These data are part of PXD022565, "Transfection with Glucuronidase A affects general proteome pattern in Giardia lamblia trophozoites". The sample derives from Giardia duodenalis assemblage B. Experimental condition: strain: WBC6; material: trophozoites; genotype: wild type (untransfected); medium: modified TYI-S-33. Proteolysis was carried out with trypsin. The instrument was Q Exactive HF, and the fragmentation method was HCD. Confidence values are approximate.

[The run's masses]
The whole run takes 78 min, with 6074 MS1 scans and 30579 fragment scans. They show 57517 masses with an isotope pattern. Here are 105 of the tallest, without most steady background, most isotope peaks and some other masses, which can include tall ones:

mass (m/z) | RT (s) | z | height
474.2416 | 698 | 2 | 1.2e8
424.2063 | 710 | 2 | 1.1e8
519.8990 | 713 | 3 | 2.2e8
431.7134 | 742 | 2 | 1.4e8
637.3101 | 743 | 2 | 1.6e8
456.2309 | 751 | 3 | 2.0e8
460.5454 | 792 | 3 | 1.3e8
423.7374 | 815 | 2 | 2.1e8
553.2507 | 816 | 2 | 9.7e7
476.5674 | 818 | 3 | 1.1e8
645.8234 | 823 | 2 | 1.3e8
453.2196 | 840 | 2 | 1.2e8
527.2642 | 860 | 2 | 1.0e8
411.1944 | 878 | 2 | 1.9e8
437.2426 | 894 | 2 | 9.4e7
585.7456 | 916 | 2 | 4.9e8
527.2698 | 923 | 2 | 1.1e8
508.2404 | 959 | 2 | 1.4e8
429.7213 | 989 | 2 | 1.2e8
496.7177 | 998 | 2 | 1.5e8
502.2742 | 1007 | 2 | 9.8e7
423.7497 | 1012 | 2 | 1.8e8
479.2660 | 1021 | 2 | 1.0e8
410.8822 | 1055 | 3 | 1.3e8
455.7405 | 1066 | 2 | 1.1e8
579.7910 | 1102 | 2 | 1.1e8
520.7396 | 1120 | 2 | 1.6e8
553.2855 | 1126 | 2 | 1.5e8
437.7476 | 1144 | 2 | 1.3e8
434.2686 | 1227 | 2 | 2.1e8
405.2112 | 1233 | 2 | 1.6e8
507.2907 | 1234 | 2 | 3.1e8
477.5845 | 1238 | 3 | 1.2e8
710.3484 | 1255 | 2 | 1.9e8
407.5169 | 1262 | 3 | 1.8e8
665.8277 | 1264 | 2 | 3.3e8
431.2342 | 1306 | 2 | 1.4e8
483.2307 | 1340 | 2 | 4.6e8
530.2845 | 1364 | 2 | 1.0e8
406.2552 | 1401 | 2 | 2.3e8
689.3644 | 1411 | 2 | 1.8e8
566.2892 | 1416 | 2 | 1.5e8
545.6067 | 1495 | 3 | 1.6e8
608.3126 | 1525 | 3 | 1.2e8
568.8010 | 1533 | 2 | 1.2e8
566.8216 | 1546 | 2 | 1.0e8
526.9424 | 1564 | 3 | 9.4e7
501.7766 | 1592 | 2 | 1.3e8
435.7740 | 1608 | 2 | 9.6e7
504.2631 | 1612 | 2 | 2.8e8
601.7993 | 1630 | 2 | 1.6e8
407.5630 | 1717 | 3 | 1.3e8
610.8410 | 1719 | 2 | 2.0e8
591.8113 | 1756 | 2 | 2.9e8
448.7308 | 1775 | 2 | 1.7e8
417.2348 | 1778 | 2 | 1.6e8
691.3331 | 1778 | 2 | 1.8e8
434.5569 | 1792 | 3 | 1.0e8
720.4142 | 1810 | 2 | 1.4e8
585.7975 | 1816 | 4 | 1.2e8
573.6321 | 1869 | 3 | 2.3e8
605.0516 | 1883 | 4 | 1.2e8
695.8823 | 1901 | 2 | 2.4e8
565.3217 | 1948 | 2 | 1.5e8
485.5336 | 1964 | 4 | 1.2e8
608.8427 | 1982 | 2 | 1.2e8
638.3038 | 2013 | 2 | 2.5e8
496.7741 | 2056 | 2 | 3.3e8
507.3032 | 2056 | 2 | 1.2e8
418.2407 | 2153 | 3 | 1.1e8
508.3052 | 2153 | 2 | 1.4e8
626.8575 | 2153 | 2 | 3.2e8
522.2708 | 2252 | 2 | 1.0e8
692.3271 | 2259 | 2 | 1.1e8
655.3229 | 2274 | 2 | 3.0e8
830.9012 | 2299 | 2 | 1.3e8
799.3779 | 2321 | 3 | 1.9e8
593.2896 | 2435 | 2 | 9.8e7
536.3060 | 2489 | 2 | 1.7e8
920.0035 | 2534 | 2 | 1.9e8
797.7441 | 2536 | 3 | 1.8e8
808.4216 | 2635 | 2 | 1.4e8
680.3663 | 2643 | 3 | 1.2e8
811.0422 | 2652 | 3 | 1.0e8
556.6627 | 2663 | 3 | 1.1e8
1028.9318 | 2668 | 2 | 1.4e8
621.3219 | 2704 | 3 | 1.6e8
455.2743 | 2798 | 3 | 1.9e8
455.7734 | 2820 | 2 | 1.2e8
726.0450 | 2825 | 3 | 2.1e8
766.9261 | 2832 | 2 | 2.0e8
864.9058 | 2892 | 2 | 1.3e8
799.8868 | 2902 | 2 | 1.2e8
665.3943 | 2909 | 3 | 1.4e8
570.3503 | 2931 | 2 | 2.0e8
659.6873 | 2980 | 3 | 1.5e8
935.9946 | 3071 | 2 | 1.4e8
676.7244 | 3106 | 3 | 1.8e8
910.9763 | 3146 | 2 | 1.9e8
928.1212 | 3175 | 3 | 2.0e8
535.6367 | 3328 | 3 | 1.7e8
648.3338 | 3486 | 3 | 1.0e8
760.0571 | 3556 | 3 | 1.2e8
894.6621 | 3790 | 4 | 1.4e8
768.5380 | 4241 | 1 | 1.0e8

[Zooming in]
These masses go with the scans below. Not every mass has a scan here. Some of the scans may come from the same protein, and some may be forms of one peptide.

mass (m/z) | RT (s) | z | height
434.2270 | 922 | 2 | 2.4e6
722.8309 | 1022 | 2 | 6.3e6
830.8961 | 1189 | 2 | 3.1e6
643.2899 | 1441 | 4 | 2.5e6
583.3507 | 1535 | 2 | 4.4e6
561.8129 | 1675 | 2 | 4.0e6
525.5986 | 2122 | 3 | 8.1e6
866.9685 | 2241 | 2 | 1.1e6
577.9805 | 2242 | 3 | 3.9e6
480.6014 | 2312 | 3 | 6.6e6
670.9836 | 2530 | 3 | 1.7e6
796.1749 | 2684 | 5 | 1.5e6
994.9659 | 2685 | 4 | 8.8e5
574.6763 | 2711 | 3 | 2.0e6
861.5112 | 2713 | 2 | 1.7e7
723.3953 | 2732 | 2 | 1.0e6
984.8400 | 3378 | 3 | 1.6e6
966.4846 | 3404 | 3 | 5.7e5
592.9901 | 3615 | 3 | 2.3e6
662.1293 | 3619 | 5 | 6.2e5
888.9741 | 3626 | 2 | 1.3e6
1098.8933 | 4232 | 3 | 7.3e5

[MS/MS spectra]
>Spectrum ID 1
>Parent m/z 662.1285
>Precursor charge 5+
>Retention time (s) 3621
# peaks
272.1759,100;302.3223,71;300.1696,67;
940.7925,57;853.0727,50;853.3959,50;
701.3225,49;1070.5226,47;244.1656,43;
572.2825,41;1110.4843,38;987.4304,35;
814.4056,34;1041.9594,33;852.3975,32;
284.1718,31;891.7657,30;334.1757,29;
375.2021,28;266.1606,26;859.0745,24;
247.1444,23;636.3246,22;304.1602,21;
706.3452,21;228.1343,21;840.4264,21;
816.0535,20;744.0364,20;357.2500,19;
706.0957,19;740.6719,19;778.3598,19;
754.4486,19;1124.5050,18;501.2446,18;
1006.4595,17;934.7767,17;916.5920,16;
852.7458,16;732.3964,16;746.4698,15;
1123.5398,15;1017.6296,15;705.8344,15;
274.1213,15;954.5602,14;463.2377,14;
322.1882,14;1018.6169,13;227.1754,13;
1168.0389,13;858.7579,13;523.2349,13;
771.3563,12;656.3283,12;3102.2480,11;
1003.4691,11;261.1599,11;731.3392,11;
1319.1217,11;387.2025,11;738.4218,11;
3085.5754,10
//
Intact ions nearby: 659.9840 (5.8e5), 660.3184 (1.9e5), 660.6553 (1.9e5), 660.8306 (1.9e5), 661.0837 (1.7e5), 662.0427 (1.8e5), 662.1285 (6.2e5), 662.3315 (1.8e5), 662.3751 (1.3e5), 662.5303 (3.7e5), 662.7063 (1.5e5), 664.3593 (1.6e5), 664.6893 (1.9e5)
Rank 1: IWSVFVQLLHALNYC(+57.02)HSIHSEDESGVHK as its M+1 isotope
Assignment confidence: 95%
Next best: n/a
Source protein: non-specific serine/threonine protein kinase (QR46_3720, A0A132NQK2)
Ions assigned:
ion	m/z
a2	272.1759
b2	300.1696
y24+++	940.7925
y19++	1110.4843
y9	987.4304
y18++	1041.9594
y2	284.1718
y23+++	891.7657
internal SVF	334.1757
internal FVQ	375.2021
y2-H2O	266.1606
y21+++	816.0535
y19+++	740.6719
y20+++	778.3598
y10	1124.5050
y17++	1006.4595
b6	732.3964
internal LHA	322.1882
y22+++	858.7579
y7	771.3563
y6	656.3283
y13++	731.3392
b3	387.2025

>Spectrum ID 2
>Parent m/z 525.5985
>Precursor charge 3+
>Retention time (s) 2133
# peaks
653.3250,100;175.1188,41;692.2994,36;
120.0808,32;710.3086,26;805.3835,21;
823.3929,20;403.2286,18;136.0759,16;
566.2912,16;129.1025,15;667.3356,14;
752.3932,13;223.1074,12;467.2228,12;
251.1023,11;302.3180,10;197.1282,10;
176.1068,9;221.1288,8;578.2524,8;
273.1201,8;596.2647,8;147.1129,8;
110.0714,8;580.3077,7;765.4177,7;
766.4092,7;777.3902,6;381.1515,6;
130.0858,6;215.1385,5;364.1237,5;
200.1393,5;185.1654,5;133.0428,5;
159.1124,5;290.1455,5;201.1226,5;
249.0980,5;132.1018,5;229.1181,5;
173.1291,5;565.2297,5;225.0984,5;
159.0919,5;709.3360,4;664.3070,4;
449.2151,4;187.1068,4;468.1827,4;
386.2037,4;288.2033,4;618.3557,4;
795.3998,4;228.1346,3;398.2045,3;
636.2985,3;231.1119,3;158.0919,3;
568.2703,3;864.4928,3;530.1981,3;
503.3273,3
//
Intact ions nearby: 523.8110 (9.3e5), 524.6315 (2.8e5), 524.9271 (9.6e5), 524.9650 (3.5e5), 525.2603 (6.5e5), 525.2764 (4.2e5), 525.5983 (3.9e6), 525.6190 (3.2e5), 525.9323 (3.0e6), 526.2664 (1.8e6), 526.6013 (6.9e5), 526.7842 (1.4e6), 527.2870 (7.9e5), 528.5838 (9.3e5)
Rank 1: ELSHENIVSYIDR
Assignment confidence: 99%
Next best: n/a
Source protein: non-specific serine/threonine protein kinase (QR46_3720, A0A132NQK2)
Ions assigned:
ion	m/z
y5	653.3250
y1	175.1188
b6-H2O	692.2994
b6	710.3086
b7-H2O	805.3835
b7	823.3929
y3	403.2286
imm. Y	136.0759
y4	566.2912
y6	752.3932
internal SY-CO	223.1074
b4	467.2228
internal SY	251.1023
b5-H2O	578.2524
y2-NH3	273.1201
b5	596.2647
imm. H	110.0714
internal HEN	381.1515
a2	215.1385
internal NI-CO	200.1393
internal VS-CO	159.1124
y2	290.1455
internal LS	201.1226
internal ID	229.1181
internal LS-CO	173.1291
internal SH	225.0984
b4-H2O	449.2151
internal VS	187.1068
internal SHEN	468.1827
y3-NH3	386.2037
a7	795.3998
internal NI	228.1346
y5-NH3	636.2985
y1-NH3	158.0919
a5	568.2703

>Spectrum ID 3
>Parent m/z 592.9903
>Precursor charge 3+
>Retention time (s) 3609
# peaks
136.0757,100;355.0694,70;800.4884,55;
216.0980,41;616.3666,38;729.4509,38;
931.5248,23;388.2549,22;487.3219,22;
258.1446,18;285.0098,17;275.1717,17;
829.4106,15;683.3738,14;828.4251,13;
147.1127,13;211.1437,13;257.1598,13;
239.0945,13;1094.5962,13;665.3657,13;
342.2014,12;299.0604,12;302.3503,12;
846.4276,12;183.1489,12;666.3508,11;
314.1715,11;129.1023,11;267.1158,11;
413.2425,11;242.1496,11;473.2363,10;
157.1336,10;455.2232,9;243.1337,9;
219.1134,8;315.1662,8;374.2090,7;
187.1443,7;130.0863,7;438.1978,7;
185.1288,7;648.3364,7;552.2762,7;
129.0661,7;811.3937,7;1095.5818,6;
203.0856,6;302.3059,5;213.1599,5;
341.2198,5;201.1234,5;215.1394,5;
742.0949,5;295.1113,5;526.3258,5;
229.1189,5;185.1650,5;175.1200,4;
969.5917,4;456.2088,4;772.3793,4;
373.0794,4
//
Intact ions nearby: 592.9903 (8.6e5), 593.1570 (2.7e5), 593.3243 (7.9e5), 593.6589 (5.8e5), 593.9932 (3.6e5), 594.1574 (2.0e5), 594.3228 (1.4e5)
Rank 1: TNVGTPLYMAIEVLQK
Assignment confidence: 99%
Next best: n/a
Source protein: non-specific serine/threonine protein kinase (QR46_3720, A0A132NQK2)
Ions assigned:
ion	m/z
imm. Y	136.0757
y7	800.4884
b2	216.0980
y5	616.3666
y6	729.4509
y8	931.5248
y3	388.2549
y4	487.3219
y2-NH3	258.1446
y2	275.1717
b8-NH3	829.4106
b7	683.3738
b8-H2O	828.4251
y1	147.1127
internal PL	211.1437
y2-H2O	257.1598
y9	1094.5962
b7-H2O	665.3657
internal IEV	342.2014
b8	846.4276
internal PL-CO	183.1489
b7-NH3	666.3508
internal AIE	314.1715
y1-H2O	129.1023
internal YM-CO	267.1158
internal AIEV	413.2425
internal LQ	242.1496
b5	473.2363
internal AI-CO	157.1336
b5-H2O	455.2232
internal IE	243.1337
b3	315.1662
internal PLY	374.2090
y1-NH3	130.0863
internal AI	185.1288
b6-H2O	552.2762
internal MA	203.0856
internal VL	213.1599
internal VLQ	341.2198
internal EV-CO	201.1234
internal IE-CO	215.1394
internal YM	295.1113
internal EV	229.1189
internal VL-CO	185.1650
b5-NH3	456.2088

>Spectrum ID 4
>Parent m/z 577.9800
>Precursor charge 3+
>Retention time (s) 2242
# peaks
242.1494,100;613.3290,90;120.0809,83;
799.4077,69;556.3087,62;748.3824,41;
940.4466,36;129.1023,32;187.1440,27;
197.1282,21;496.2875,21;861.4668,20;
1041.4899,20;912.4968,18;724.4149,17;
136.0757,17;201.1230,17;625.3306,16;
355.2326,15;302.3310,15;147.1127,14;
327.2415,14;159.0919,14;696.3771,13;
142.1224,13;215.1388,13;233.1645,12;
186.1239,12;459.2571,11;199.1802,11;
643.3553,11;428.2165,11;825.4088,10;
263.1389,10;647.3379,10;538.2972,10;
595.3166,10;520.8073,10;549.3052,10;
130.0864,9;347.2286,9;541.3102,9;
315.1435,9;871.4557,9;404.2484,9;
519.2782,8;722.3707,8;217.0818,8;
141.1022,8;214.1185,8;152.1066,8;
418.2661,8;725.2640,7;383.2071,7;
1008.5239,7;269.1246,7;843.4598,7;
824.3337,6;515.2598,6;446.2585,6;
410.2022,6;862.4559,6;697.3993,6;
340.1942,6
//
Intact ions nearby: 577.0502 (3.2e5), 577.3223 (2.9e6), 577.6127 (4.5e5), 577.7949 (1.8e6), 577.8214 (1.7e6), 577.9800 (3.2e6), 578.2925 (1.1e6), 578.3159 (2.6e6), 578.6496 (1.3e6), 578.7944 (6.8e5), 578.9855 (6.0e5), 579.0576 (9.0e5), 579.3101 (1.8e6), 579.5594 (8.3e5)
Rank 1: DIKPGNVFLTQDGSIK
Assignment confidence: 99%
Next best: n/a
Source protein: non-specific serine/threonine protein kinase (QR46_3720, A0A132NQK2)
Ions assigned:
ion	m/z
imm. F	120.0809
y7	748.3824
y1-H2O	129.1023
y8	861.4668
a2	201.1230
b6	625.3306
y1	147.1127
y6	647.3379
y1-NH3	130.0864
y3	347.2286
b8	871.4557
y4	404.2484
y5	519.2782
y9	1008.5239
internal PGN	269.1246
y8-H2O	843.4598
internal PGNVF	515.2598
Likely co-fragmented peptide: GALLWGPPGTGK/2 at m/z 577.32, with b3 242.1494, b4 355.2326, y5 459.2571, b5 541.3102, y6 556.3087, y7 613.3290, y8 799.4077, y9 912.4968

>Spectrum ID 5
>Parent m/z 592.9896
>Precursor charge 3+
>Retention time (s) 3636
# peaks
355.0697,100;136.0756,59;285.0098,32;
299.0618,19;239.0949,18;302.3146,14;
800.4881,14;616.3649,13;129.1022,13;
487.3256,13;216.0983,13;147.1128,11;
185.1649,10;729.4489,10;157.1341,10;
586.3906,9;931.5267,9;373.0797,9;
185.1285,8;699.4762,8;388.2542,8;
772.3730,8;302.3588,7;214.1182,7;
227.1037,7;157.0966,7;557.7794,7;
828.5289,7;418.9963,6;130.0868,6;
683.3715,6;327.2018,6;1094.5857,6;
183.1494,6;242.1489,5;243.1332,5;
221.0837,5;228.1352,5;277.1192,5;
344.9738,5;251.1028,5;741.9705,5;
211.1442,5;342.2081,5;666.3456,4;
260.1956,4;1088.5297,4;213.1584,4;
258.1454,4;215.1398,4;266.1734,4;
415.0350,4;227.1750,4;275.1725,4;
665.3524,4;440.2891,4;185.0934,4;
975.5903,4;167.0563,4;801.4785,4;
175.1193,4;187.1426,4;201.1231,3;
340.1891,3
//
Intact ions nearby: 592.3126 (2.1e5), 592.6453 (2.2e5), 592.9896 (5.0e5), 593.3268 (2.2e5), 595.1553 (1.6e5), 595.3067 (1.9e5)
Same precursor as scan 3 and at about the same time. Recurring here: that scan's y2, y3, y4, y5, y6, y7, y8 and y9.
Rank 1: TNVGTPLYMAIEVLQK
Assignment confidence: 99%
Next best: n/a
Source protein: non-specific serine/threonine protein kinase (QR46_3720, A0A132NQK2)
Ions assigned:
ion	m/z
imm. Y	136.0756
y7	800.4881
y5	616.3649
y1-H2O	129.1022
y4	487.3256
b2	216.0983
y1	147.1128
y6	729.4489
y8	931.5267
y3	388.2542
y1-NH3	130.0868
b7	683.3715
y9	1094.5857
b7-NH3	666.3456
y2-NH3	258.1454
y2	275.1725

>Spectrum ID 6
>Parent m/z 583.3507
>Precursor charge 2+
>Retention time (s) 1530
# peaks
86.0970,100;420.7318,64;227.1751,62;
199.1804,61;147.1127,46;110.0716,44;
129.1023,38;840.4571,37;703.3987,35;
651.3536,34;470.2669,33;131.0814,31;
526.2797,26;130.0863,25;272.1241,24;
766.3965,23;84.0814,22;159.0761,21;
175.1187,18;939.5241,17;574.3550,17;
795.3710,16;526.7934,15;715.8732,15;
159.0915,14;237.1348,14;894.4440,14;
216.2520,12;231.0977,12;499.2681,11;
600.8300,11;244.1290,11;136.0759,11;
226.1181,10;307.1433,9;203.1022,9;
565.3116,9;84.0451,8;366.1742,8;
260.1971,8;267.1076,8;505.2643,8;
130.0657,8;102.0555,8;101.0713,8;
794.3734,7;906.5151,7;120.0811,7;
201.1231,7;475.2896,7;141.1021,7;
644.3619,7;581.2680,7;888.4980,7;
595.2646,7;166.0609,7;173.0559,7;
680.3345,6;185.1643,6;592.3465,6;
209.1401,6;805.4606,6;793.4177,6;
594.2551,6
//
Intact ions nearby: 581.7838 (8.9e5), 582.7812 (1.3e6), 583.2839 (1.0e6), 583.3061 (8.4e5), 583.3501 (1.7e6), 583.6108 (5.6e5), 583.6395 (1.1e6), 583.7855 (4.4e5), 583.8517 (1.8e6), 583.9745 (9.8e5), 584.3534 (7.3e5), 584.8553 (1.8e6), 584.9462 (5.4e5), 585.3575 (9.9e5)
Rank 1: LLVHEVNTLK
Assignment confidence: 99%
Next best: n/a
Source protein: non-specific serine/threonine protein kinase (QR46_3720, A0A132NQK2)
Ions assigned:
ion	m/z
imm. L/I	86.0970
y7++	420.7318
b2	227.1751
a2	199.1804
y1	147.1127
imm. H	110.0716
y1-H2O	129.1023
y7	840.4571
y6	703.3987
y8++	470.2669
y1-NH3	130.0863
imm. K-NH3	84.0814
y8	939.5241
y5	574.3550
internal VH	237.1348
imm. E-H2O	84.0451
internal VHE	366.1742
y2	260.1971
internal HE	267.1076
imm. E	102.0555
y4	475.2896
b8-H2O	888.4980
b5	592.3465
internal VH-CO	209.1401
b7	805.4606

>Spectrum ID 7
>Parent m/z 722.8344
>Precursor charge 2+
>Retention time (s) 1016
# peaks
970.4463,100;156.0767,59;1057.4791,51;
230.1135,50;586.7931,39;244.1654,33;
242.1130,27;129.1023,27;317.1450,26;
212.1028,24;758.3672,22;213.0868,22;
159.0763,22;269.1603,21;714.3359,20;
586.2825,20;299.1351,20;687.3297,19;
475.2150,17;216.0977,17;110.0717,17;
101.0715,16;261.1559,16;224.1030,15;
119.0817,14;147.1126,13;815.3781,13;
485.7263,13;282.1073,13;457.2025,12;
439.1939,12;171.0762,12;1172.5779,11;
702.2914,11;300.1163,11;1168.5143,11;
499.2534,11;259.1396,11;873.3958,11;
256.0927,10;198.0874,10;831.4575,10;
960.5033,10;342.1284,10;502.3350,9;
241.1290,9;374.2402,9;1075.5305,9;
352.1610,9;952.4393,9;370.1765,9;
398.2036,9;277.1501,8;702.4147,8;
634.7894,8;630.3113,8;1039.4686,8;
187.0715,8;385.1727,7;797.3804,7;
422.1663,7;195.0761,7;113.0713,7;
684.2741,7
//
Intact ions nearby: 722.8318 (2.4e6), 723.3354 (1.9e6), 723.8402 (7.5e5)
Rank 1: ASTQSPDATSTELH
Assignment confidence: 99%
Next best: n/a
Ions assigned:
ion	m/z
y9	970.4463
y1	156.0767
y10	1057.4791
internal TQ	230.1135
b3-H2O	242.1130
internal STQ	317.1450
internal TQ-H2O	212.1028
y7	758.3672
internal PD	213.0868
b2	159.0763
y2	269.1603
y5	586.2825
internal STQ-H2O	299.1351
y6	687.3297
b5	475.2150
internal QS	216.0977
imm. H	110.0717
imm. Q	101.0715
y9++	485.7263
internal SPD-H2O	282.1073
b5-H2O	457.2025
internal SPD	300.1163
y11-NH3	1168.5143
y4	499.2534
y8	873.3958
internal QS-H2O	198.0874
y9-H2O	952.4393
y3	398.2036
y12-H2O++	634.7894
y10-H2O	1039.4686
internal DA	187.0715
internal PDAT	385.1727

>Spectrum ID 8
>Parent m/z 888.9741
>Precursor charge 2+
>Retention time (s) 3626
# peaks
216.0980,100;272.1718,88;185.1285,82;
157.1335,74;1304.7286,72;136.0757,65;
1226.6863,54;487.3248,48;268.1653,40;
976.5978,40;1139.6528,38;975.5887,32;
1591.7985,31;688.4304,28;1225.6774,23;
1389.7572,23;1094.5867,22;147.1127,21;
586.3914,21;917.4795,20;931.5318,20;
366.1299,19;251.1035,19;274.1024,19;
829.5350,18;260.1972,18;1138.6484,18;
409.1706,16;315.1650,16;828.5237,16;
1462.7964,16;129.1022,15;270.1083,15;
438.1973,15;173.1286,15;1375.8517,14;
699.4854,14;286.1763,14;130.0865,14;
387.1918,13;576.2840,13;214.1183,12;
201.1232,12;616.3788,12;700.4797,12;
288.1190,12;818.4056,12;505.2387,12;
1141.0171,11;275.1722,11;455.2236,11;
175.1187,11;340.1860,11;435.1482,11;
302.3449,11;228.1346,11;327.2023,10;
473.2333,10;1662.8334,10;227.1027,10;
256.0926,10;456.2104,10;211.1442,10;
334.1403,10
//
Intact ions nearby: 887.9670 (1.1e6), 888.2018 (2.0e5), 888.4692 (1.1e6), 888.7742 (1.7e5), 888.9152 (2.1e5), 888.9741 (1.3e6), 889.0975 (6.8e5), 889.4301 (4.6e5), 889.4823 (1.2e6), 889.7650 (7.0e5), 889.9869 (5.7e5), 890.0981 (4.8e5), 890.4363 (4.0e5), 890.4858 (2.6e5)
Same neutral mass as scan 5, in a different charge state and at about the same time. Shared peaks include that scan's b2, y1, y2, y4, y8 and y9.
Rank 1: TNVGTPLYMAIEVLQK
Assignment confidence: 90%
Next best: n/a
Source protein: non-specific serine/threonine protein kinase (QR46_3720, A0A132NQK2)
Ions assigned:
ion	m/z
b2	216.0980
y11	1304.7286
imm. Y	136.0757
y4	487.3248
y9	1094.5867
y1	147.1127
y8	931.5318
b3	315.1650
y13	1462.7964
y1-H2O	129.1022
y1-NH3	130.0865
internal PLYMA	576.2840
y2	275.1722
b5-H2O	455.2236
b5	473.2333
b5-NH3	456.2104

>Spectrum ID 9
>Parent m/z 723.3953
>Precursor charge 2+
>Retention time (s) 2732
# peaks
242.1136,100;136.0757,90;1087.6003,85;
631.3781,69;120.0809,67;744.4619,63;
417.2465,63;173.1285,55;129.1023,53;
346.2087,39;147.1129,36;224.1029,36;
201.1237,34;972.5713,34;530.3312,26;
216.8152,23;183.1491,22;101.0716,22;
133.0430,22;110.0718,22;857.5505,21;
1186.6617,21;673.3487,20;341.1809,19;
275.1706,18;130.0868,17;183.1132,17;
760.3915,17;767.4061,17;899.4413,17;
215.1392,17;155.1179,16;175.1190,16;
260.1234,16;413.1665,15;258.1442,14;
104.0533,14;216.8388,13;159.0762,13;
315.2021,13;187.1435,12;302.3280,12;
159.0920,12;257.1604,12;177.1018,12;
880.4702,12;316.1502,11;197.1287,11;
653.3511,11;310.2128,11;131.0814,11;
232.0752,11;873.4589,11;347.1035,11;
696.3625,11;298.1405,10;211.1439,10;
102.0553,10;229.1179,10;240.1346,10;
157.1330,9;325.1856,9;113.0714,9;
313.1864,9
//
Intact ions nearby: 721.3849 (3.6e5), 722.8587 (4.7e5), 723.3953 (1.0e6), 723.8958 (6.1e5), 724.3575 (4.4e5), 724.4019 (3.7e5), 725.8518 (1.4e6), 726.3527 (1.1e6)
Rank 1: ASTVDDLLTIAAQK
Assignment confidence: 99%
Next best: n/a
Ions assigned:
ion	m/z
b3-H2O	242.1136
y10	1087.6003
y6	631.3781
y7	744.4619
y4	417.2465
internal TV-CO	173.1285
y1-H2O	129.1023
y3	346.2087
y1	147.1129
internal TV	201.1237
y9	972.5713
y5	530.3312
imm. Q	101.0716
y8	857.5505
y11	1186.6617
b4-H2O	341.1809
y2	275.1706
y1-NH3	130.0868
internal TV-H2O	183.1132
internal LT	215.1392
b3	260.1234
y2-NH3	258.1442
b2	159.0762
internal LT-CO	187.1435
y2-H2O	257.1604
internal TVD	316.1502
internal LT-H2O	197.1287
a2	131.0814
internal TVD-H2O	298.1405
internal DL	229.1179

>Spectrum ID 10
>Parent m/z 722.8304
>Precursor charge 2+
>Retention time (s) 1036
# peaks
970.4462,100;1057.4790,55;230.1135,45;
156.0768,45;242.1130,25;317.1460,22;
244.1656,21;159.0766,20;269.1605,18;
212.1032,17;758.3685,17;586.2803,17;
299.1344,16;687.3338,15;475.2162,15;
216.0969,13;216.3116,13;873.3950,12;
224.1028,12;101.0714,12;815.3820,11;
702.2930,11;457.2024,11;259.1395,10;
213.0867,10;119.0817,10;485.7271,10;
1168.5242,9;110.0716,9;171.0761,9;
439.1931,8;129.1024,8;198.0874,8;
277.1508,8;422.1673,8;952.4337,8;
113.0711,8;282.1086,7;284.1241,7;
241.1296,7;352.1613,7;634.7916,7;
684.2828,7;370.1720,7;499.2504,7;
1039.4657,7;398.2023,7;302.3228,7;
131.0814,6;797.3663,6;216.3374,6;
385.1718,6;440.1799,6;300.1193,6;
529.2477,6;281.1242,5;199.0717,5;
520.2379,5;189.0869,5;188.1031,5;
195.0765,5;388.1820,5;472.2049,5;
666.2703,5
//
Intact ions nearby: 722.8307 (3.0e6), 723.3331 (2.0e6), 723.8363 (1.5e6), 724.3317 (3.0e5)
The same precursor as scan 7 and at about the same time. Recurring here: that scan's y4, y5, y6, y7, y8, y9, y9++ and y10.
Rank 1: ASTQSPDATSTELH
Assignment confidence: 99%
Next best: n/a
Ions assigned:
ion	m/z
y9	970.4462
y10	1057.4790
internal TQ	230.1135
y1	156.0768
b3-H2O	242.1130
internal STQ	317.1460
b2	159.0766
y2	269.1605
internal TQ-H2O	212.1032
y7	758.3685
y5	586.2803
internal STQ-H2O	299.1344
y6	687.3338
b5	475.2162
internal QS	216.0969
y8	873.3950
imm. Q	101.0714
b5-H2O	457.2024
internal PD	213.0867
y9++	485.7271
imm. H	110.0716
internal ST-H2O	171.0761
internal QS-H2O	198.0874
y9-H2O	952.4337
internal SPD-H2O	282.1086
internal PDA	284.1241
y12-H2O++	634.7916
b4-H2O	370.1720
y4	499.2504
y10-H2O	1039.4657
y3	398.2023
a2	131.0814
internal PDAT	385.1718
internal SPD	300.1193
y10++	529.2477
y10-H2O++	520.2379
internal ST	189.0869
internal QS-CO	188.1031
b4	388.1820
internal PDATS	472.2049

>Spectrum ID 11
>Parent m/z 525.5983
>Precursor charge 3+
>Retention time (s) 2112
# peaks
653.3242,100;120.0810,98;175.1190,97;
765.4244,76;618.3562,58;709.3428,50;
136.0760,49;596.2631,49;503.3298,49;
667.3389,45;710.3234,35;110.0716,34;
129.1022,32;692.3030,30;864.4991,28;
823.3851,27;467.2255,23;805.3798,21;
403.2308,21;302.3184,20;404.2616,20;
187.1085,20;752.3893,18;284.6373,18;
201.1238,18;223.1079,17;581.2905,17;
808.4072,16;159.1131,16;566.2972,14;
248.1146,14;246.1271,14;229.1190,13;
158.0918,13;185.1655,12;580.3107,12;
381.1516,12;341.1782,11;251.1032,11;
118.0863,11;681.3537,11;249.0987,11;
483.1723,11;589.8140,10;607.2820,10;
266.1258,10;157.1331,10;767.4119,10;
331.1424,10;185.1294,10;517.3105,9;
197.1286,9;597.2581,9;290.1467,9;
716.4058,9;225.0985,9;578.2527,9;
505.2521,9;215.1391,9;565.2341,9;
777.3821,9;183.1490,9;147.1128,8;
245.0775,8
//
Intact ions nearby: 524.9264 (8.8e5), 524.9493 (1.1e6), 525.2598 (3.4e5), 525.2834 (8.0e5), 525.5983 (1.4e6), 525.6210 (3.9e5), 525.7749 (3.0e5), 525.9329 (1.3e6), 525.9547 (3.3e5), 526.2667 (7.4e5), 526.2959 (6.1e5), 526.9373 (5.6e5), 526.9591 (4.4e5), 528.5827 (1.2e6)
Same precursor as scan 2 and at about the same time. Recurring here: scan 2's b6, b7, y1, y2, y3, y4, y5 and y6.
Rank 1: ELSHENIVSYIDR
Assignment confidence: 99%
Next best: n/a
Source protein: non-specific serine/threonine protein kinase (QR46_3720, A0A132NQK2)
Ions assigned:
ion	m/z
y5	653.3242
y1	175.1190
imm. Y	136.0760
b5	596.2631
b6	710.3234
imm. H	110.0716
b6-H2O	692.3030
b7	823.3851
b4	467.2255
b7-H2O	805.3798
y3	403.2308
y6	752.3893
y4	566.2972
y1-NH3	158.0918
internal HEN	381.1516
y2	290.1467
b5-H2O	578.2527
b9++	505.2521
a2	215.1391
Likely co-fragmented peptide: GAHGC(+57.02)LLVFDVTKR/3 at m/z 524.95, with b3 266.1258, y3 404.2616, y4 503.3298, y5 618.3562, b7 709.3428, y6 765.4244, y7 864.4991

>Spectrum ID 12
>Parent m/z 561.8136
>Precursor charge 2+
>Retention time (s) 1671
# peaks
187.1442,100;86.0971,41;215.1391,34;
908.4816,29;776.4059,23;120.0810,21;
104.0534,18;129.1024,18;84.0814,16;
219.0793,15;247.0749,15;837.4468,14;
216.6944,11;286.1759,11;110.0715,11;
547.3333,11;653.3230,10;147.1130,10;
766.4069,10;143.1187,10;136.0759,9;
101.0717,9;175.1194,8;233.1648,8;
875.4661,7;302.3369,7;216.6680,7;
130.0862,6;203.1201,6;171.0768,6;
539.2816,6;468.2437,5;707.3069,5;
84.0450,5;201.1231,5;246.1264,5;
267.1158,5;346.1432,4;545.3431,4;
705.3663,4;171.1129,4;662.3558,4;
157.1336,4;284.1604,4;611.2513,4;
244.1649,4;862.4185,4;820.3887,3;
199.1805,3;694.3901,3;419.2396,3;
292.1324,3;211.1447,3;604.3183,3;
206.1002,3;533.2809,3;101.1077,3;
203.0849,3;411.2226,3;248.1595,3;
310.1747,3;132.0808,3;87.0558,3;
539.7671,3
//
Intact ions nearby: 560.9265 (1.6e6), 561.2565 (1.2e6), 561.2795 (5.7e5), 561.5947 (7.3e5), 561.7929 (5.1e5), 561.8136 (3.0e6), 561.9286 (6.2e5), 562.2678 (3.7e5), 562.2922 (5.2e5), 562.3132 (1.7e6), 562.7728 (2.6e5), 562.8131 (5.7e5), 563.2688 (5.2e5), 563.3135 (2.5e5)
Rank 1: TLAALNAGTYK
Assignment confidence: 99%
Next best: n/a
Source protein: non-specific serine/threonine protein kinase (QR46_3720, A0A132NQK2)
Ions assigned:
ion	m/z
a2	187.1442
imm. L/I	86.0971
b2	215.1391
y9	908.4816
y1-H2O	129.1024
imm. K-NH3	84.0814
y8	837.4468
b3	286.1759
y6	653.3230
y1	147.1130
y7	766.4069
imm. Y	136.0759
y1-NH3	130.0862
y5	539.2816
y4	468.2437
b8-H2O	694.3901
imm. K	101.1077
y3	411.2226
y2	310.1747
imm. N	87.0558
Likely co-fragmented peptide: DMVAC(+57.02)AVVTR/2 at m/z 561.28, with y1 175.1194, b2 247.0749, b3 346.1432, y5 545.3431, y6 705.3663, y7 776.4059

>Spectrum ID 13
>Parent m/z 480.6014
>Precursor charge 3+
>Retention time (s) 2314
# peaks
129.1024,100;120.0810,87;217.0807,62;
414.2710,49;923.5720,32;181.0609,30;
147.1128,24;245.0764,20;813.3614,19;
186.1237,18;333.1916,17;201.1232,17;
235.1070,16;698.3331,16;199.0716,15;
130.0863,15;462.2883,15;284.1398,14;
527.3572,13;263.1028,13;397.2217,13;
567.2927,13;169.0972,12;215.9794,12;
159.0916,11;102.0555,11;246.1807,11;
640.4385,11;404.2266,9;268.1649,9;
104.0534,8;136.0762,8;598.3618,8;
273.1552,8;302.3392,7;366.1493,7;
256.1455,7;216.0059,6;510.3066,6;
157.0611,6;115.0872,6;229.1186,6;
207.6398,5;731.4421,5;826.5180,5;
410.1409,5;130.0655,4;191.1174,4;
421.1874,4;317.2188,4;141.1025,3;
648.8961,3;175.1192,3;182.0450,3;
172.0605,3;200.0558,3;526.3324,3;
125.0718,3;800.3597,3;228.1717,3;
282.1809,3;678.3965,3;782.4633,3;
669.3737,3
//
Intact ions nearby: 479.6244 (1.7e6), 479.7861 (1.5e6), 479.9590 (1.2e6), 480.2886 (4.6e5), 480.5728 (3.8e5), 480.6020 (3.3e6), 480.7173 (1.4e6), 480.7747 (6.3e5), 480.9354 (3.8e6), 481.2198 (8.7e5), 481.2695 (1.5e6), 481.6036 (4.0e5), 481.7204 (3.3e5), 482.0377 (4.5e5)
Rank 1: DESGKPWILPAVK
Assignment confidence: 99%
Next best: n/a
Ions assigned:
ion	m/z
y1-H2O	129.1024
a2	217.0807
y4	414.2710
y8	923.5720
y1	147.1128
b2	245.0764
y1-NH3	130.0863
y8++	462.2883
y5	527.3572
internal PWI	397.2217
imm. W	159.0916
imm. E	102.0555
y2	246.1807
y6	640.4385
internal PAV	268.1649
y11++	598.3618
internal SGK	273.1552
internal PWIL	510.3066
y4++	207.6398
y7	826.5180
y3	317.2188
y9++	526.3324
b7	800.3597
y2-H2O	228.1717
internal LPA	282.1809
internal PWILPA	678.3965
Likely co-fragmented peptide: FDMYAWK/2 at m/z 480.72, with b2 263.1028, y2 333.1916, y3 404.2266, y4 567.2927, y5 698.3331, y6 813.3614

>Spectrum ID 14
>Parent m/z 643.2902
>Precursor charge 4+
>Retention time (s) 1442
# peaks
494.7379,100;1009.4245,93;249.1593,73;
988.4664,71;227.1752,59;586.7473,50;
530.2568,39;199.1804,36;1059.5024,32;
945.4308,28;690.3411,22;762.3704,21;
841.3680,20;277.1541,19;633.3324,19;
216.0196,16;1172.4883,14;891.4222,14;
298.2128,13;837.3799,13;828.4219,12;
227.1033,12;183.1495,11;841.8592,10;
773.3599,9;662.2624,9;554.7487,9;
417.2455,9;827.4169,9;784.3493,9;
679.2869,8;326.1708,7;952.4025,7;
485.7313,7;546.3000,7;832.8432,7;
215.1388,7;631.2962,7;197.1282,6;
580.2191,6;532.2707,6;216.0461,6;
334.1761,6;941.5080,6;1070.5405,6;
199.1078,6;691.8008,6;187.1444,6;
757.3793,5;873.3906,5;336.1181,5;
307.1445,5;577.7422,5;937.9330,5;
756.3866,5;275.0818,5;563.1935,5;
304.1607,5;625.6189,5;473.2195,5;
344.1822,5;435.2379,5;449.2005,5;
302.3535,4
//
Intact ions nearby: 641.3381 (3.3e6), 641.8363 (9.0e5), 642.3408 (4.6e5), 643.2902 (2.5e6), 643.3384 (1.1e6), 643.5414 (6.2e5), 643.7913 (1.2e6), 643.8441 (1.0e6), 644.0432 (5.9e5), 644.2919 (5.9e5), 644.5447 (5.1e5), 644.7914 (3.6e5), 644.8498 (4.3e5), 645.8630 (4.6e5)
Rank 1: C(+57.02)NTGFVPINGQC(+57.02)ADKEGATDKC(+57.02)K
Assignment confidence: 90%
Next best: n/a
Ions assigned:
ion	m/z
y15++	841.3680
b6-NH3	662.2624
y14++	784.3493
b6	679.2869
y15-NH3++	832.8432
y17+++	631.2962
b5	580.2191
y12++	691.8008
y2	307.1445
y17-NH3++	937.9330
b2	275.0818
b5-NH3	563.1935
y3	435.2379
Likely co-fragmented peptide: IYGDM(+15.99)GTDIER/2 at m/z 643.29, with b2 277.1541, y2 304.1607, b3 334.1761, y3 417.2455, b4 449.2005, y4 532.2707, y6 690.3411, y7 837.3799, y8 952.4025, y9 1009.4245, y10 1172.4883

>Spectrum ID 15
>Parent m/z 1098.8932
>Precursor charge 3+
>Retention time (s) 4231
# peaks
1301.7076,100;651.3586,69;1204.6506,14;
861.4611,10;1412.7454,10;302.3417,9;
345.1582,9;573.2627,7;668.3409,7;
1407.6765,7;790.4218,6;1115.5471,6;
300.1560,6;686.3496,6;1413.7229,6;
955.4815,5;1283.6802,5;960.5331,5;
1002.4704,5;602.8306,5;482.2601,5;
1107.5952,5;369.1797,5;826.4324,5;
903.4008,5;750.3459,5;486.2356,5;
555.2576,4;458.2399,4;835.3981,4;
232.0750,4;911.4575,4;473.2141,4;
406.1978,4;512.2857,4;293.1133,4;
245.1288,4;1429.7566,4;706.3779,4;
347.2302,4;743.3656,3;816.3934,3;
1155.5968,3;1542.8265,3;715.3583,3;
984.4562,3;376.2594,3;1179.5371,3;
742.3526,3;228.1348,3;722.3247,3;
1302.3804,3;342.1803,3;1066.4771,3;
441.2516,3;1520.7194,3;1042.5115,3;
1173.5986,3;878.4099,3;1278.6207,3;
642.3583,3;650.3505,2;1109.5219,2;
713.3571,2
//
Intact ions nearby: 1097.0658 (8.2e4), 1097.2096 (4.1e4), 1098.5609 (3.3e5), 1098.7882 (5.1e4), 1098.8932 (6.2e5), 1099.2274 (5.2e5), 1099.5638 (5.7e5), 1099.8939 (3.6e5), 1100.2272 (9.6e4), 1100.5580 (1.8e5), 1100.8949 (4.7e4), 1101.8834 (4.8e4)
Rank 1: ADIWSLGC(+57.02)VIYELC(+57.02)ALQPPFVASNIESLK as its M+1 isotope
Assignment confidence: 99%
Next best: n/a
Source protein: non-specific serine/threonine protein kinase (QR46_3720, A0A132NQK2)
Ions assigned:
ion	m/z
y12	1301.7076
y12++	651.3586
y11	1204.6506
y8	861.4611
y13-NH3	1412.7454
internal LC(+57.02)A	345.1582
b5	573.2627
b6-H2O	668.3409
b12	1407.6765
y7	790.4218
b10	1115.5471
b3	300.1560
b6	686.3496
y12-H2O	1283.6802
y9	960.5331
b9	1002.4704
y11++	602.8306
y10	1107.5952
b8	903.4008
b4	486.2356
b5-H2O	555.2576
a4	458.2399
internal C(+57.02)A	232.0750
internal C(+57.02)ALQ	473.2141
internal IYE	406.1978
internal PPFVA	512.2857
internal YE	293.1133
internal PF	245.1288
y13	1429.7566
y13-H2O++	706.3779
y3	347.2302
b7	743.3656
y14	1542.8265
b9-H2O	984.4562
internal NI	228.1348
internal PPF	342.1803
internal PPFV	441.2516
b13	1520.7194
b11	1278.6207
y12-H2O++	642.3583

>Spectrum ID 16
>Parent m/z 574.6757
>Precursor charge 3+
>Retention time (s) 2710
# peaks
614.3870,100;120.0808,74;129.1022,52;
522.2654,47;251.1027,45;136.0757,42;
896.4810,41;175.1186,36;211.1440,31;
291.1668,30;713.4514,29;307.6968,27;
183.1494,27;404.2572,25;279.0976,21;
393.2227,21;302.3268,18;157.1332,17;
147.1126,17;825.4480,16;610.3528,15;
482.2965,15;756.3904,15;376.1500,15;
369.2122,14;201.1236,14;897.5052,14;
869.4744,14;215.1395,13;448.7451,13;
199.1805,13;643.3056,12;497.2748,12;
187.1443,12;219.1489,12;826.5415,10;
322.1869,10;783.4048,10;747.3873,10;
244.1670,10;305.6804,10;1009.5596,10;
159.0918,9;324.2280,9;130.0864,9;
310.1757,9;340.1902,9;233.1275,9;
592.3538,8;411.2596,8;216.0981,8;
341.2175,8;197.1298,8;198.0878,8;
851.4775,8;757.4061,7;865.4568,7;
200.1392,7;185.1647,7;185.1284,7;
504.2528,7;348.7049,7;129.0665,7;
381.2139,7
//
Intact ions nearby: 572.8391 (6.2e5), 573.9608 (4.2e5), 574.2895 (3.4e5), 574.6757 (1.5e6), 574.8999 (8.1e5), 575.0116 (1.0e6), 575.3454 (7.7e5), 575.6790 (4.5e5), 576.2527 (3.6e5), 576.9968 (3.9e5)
Rank 1: IPSAIQSQAIVPIISGK
Assignment confidence: 98%
Next best: n/a
Ions assigned:
ion	m/z
y6	614.3870
y1-H2O	129.1022
b9	896.4810
b2	211.1440
y3	291.1668
y7	713.4514
y6++	307.6968
a2	183.1494
y1	147.1126
b8	825.4480
b6	610.3528
b5	482.2965
b4	369.2122
internal PSAIQ	497.2748
y8	826.5415
b10	1009.5596
internal PII	324.2280
y1-NH3	130.0864
b6-H2O	592.3538
internal PIIS	411.2596
a4	341.2175

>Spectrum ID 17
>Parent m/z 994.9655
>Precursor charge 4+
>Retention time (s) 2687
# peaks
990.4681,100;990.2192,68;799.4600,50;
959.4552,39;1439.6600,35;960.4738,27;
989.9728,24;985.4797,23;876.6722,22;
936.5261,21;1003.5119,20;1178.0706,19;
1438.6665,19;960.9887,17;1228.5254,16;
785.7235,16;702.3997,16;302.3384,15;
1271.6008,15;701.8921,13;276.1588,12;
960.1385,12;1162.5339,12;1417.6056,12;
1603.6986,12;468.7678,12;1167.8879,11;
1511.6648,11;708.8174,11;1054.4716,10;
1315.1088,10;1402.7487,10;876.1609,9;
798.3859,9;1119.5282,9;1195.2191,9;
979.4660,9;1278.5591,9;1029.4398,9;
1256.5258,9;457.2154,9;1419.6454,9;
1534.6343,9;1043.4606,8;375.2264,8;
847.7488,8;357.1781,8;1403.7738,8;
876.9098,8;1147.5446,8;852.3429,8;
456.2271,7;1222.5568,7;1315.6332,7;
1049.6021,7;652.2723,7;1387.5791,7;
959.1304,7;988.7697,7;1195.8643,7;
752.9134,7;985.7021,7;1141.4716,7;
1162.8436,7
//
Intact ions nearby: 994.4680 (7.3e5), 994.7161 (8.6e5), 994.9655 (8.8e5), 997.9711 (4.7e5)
Rank 1: QPFTPYGDHDYLWPDHC(+57.02)VQDTPGAQLHPDLVVEK as its M+2 isotope
Assignment confidence: 90%
Next best: n/a
Ions assigned:
ion	m/z
precursor-NH3++++ isotope	990.4681
precursor-NH3++++	990.2192
y7	799.4600
precursor-H2O++++	989.9728
y8	936.5261
y18++	1003.5119
y21++	1178.0706
y21+++	785.7235
y6	702.3997
y13++	701.8921
y2	276.1588
b12-NH3	1417.6056
b13-NH3	1603.6986
y8++	468.7678
y30+++	1167.8879
b26-NH3++	1511.6648
b12-H2O++	708.8174
y13	1402.7487
b21-NH3++	1278.5591
b4-NH3	457.2154
b9	1043.4606
y3	375.2264
y22+++	847.7488
b4-H2O	456.2271
y9	1049.6021
b11-H2O++	652.2723
b10-NH3	1141.4716

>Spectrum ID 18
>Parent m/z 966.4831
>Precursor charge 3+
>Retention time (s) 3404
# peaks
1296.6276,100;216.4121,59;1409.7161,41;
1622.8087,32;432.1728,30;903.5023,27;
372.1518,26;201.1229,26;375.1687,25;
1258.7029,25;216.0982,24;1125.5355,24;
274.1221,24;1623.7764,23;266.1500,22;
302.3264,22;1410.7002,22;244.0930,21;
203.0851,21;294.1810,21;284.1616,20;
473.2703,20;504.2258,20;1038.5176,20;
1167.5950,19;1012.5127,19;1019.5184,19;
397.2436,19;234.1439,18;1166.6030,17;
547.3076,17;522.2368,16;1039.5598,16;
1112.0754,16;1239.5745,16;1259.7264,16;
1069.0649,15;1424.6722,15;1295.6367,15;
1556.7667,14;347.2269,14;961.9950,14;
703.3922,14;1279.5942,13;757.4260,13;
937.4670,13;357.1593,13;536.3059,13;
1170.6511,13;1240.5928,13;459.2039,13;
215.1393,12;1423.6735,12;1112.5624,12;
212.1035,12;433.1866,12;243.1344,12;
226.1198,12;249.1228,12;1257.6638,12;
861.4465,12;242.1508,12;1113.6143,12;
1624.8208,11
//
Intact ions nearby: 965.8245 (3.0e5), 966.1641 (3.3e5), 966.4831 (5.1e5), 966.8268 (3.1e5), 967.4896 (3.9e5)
Rank 1: STNEQLSLTLSVAQQ(+0.98)EFENTKAELSK as its M+1 isotope
Assignment confidence: 55%
Next best: STNEQLSLTLSVAQQEFEN(+0.98)TKAELSK as its M+1 isotope (20%); STNEQLSLTLSVAQ(+0.98)QEFENTKAELSK as its M+1 isotope (15%)
Ions assigned (best match):
ion	m/z
b4	432.1728
y14	1623.7764
y18++	1012.5127
y9	1019.5184
y2	234.1439
y10	1166.6030
y5	547.3076
y19++	1069.0649
y12	1424.6722
y11	1295.6367
y3	347.2269
y17++	961.9950
y20++	1112.5624

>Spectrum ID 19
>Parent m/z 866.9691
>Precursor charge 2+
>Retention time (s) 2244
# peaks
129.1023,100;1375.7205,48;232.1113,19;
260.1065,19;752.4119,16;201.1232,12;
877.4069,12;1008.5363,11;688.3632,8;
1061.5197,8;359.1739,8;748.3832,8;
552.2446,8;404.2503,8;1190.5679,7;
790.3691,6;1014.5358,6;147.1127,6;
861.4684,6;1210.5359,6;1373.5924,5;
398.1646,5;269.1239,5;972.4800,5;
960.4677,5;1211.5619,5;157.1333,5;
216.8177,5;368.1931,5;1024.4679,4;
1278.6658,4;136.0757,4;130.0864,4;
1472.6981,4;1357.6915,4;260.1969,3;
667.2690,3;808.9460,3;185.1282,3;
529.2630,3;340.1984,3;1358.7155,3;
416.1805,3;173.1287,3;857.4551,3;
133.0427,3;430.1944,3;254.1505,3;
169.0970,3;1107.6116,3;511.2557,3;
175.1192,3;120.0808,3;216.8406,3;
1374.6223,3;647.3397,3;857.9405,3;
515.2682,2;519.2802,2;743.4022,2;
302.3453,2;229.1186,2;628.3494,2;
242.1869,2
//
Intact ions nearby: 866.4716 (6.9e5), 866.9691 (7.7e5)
Rank 1: DIKPGNVFLTQDGSIK as its M+1 isotope
Assignment confidence: 99%
Next best: n/a
Source protein: non-specific serine/threonine protein kinase (QR46_3720, A0A132NQK2)
Ions assigned:
ion	m/z
y1-H2O	129.1023
y13	1375.7205
y14++	752.4119
a2	201.1232
y9	1008.5363
y13++	688.3632
y7	748.3832
y4	404.2503
y1	147.1127
y8	861.4684
internal PGN	269.1239
internal PGNV	368.1931
y12	1278.6658
y1-NH3	130.0864
y2	260.1969
y15++	808.9460
precursor-H2O++	857.4551
y10	1107.6116
imm. F	120.0808
y6	647.3397
y5	519.2802
y14-H2O++	743.4022
b2	229.1186
internal PGNVFL	628.3494
y2-H2O	242.1869

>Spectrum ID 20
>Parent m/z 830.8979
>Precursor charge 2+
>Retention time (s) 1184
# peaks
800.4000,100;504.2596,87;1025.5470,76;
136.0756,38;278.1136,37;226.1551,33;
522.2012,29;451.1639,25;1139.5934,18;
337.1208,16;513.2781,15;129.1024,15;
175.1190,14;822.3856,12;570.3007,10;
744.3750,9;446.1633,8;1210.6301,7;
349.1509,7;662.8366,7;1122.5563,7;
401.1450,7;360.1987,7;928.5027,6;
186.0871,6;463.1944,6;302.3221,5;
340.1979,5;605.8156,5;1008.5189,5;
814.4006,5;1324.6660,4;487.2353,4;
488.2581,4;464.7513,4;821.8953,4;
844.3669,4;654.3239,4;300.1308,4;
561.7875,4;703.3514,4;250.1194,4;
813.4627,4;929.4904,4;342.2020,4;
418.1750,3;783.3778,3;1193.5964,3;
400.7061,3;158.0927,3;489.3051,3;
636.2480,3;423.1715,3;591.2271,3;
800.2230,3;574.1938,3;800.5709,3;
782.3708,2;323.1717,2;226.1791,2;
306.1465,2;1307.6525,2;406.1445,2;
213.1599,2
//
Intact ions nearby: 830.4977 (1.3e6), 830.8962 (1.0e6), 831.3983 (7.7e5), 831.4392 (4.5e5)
Rank 1: (+42.01)-MYNANPKPSQQGGAR
Assignment confidence: 99%
Next best: n/a
Source protein: non-specific serine/threonine protein kinase (QR46_3720, A0A132NQK2)
Ions assigned:
ion	m/z
y8	800.4000
y10	1025.5470
imm. Y	136.0756
internal YN	278.1136
internal PK	226.1551
b4	522.2012
b3	451.1639
y11	1139.5934
b2	337.1208
y10++	513.2781
y1	175.1190
precursor-NH3++	822.3856
y11++	570.3007
y14++	744.3750
y12	1210.6301
internal YNA	349.1509
y13++	662.8366
y11-NH3	1122.5563
y4	360.1987
y9	928.5027
internal NA	186.0871
internal YNAN	463.1944
internal NPK	340.1979
y12++	605.8156
y10-NH3	1008.5189
y13	1324.6660
y5	488.2581
y9++	464.7513
precursor-H2O++	821.8953
b7-NH3	844.3669
y13-NH3++	654.3239
internal NAN	300.1308
y11-NH3++	561.7875
y7	703.3514
internal YN-CO	250.1194
y8-NH3	783.3778
y12-NH3	1193.5964
y8++	400.7061
y1-NH3	158.0927
b5	636.2480
a3	423.1715
y13-NH3	1307.6525

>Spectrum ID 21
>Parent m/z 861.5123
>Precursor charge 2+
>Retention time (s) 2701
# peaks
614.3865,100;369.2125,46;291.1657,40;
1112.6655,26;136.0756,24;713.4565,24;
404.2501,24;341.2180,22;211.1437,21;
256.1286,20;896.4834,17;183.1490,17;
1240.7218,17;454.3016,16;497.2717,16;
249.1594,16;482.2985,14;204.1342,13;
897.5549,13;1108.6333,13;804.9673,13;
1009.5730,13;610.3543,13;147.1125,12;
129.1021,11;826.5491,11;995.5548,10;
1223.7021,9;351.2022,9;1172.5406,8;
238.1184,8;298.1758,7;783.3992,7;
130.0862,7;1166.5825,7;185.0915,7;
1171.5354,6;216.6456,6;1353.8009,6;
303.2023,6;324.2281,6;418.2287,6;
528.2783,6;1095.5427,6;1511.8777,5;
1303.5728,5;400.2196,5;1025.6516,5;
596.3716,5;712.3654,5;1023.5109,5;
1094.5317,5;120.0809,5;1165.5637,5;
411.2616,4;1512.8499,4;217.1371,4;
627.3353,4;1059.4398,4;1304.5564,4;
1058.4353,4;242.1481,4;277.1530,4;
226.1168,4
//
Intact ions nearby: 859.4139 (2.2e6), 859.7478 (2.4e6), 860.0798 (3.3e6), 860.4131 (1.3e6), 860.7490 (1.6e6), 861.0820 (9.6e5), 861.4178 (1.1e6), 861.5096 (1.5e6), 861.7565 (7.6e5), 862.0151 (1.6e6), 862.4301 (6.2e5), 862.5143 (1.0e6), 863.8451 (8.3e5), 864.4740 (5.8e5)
Same neutral mass as scan 16, in a different charge state and at about the same time. Recurring here: that scan's b5, b6, b9, b10, y1, y3, y6 and y7.
Rank 1: IPSAIQSQAIVPIISGK
Assignment confidence: 99%
Next best: n/a
Ions assigned:
ion	m/z
y6	614.3865
b4	369.2125
y3	291.1657
y11	1112.6655
y7	713.4565
y4	404.2501
a4	341.2180
b2	211.1437
internal PSA	256.1286
b9	896.4834
a2	183.1490
y12	1240.7218
a5	454.3016
internal PSAIQ	497.2717
b5	482.2985
y2	204.1342
b11	1108.6333
y16++	804.9673
b10	1009.5730
b6	610.3543
y1	147.1125
y1-H2O	129.1021
y12-NH3	1223.7021
b4-H2O	351.2022
internal PSA-H2O	238.1184
b3	298.1758
y1-NH3	130.0862
internal PS	185.0915
y13	1353.8009
internal PII	324.2281
y15	1511.8777
internal SAIQ	400.2196
y6-H2O	596.3716
internal PIIS	411.2616
internal IQ	242.1481

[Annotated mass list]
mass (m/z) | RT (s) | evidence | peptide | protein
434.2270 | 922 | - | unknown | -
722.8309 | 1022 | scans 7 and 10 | ASTQSPDATSTELH | -
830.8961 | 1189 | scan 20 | (+42.01)-MYNANPKPSQQGGAR | non-specific serine/threonine protein kinase (A0A132NQK2)
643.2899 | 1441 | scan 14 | C(+57.02)NTGFVPINGQC(+57.02)ADKEGATDKC(+57.02)K | -
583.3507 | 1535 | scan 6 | LLVHEVNTLK | non-specific serine/threonine protein kinase (A0A132NQK2)
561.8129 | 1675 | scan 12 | TLAALNAGTYK | non-specific serine/threonine protein kinase (A0A132NQK2)
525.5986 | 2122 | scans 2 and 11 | ELSHENIVSYIDR | non-specific serine/threonine protein kinase (A0A132NQK2)
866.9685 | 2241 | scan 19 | DIKPGNVFLTQDGSIK as its M+1 isotope | non-specific serine/threonine protein kinase (A0A132NQK2)
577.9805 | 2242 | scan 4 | DIKPGNVFLTQDGSIK | non-specific serine/threonine protein kinase (A0A132NQK2)
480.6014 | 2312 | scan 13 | DESGKPWILPAVK | -
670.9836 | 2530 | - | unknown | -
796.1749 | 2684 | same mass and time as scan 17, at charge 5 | QPFTPYGDHDYLWPDHC(+57.02)VQDTPGAQLHPDLVVEK as its M+2 isotope | -
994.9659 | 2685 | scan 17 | QPFTPYGDHDYLWPDHC(+57.02)VQDTPGAQLHPDLVVEK as its M+2 isotope | -
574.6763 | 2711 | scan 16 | IPSAIQSQAIVPIISGK | -
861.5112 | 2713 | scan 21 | IPSAIQSQAIVPIISGK | -
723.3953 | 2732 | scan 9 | ASTVDDLLTIAAQK | -
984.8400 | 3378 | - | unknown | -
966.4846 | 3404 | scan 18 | STNEQLSLTLSVAQQ(+0.98)EFENTKAELSK as its M+1 isotope (uncertain) | -
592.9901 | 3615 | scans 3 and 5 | TNVGTPLYMAIEVLQK | non-specific serine/threonine protein kinase (A0A132NQK2)
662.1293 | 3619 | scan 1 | IWSVFVQLLHALNYC(+57.02)HSIHSEDESGVHK as its M+1 isotope | non-specific serine/threonine protein kinase (A0A132NQK2)
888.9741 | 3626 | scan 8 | TNVGTPLYMAIEVLQK | non-specific serine/threonine protein kinase (A0A132NQK2)
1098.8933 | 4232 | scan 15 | ADIWSLGC(+57.02)VIYELC(+57.02)ALQPPFVASNIESLK as its M+1 isotope | non-specific serine/threonine protein kinase (A0A132NQK2)

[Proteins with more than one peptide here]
- Scans 1, 2, 3, 4, 5, 6, 8, 11, 12, 15, 19 and 20: 8 peptides of non-specific serine/threonine protein kinase (QR46_3720, A0A132NQK2). These scans cover residues 1-15, 70-92, 132-159, 164-179, 197-212, 219-247 and 355-365 of its 367 residues.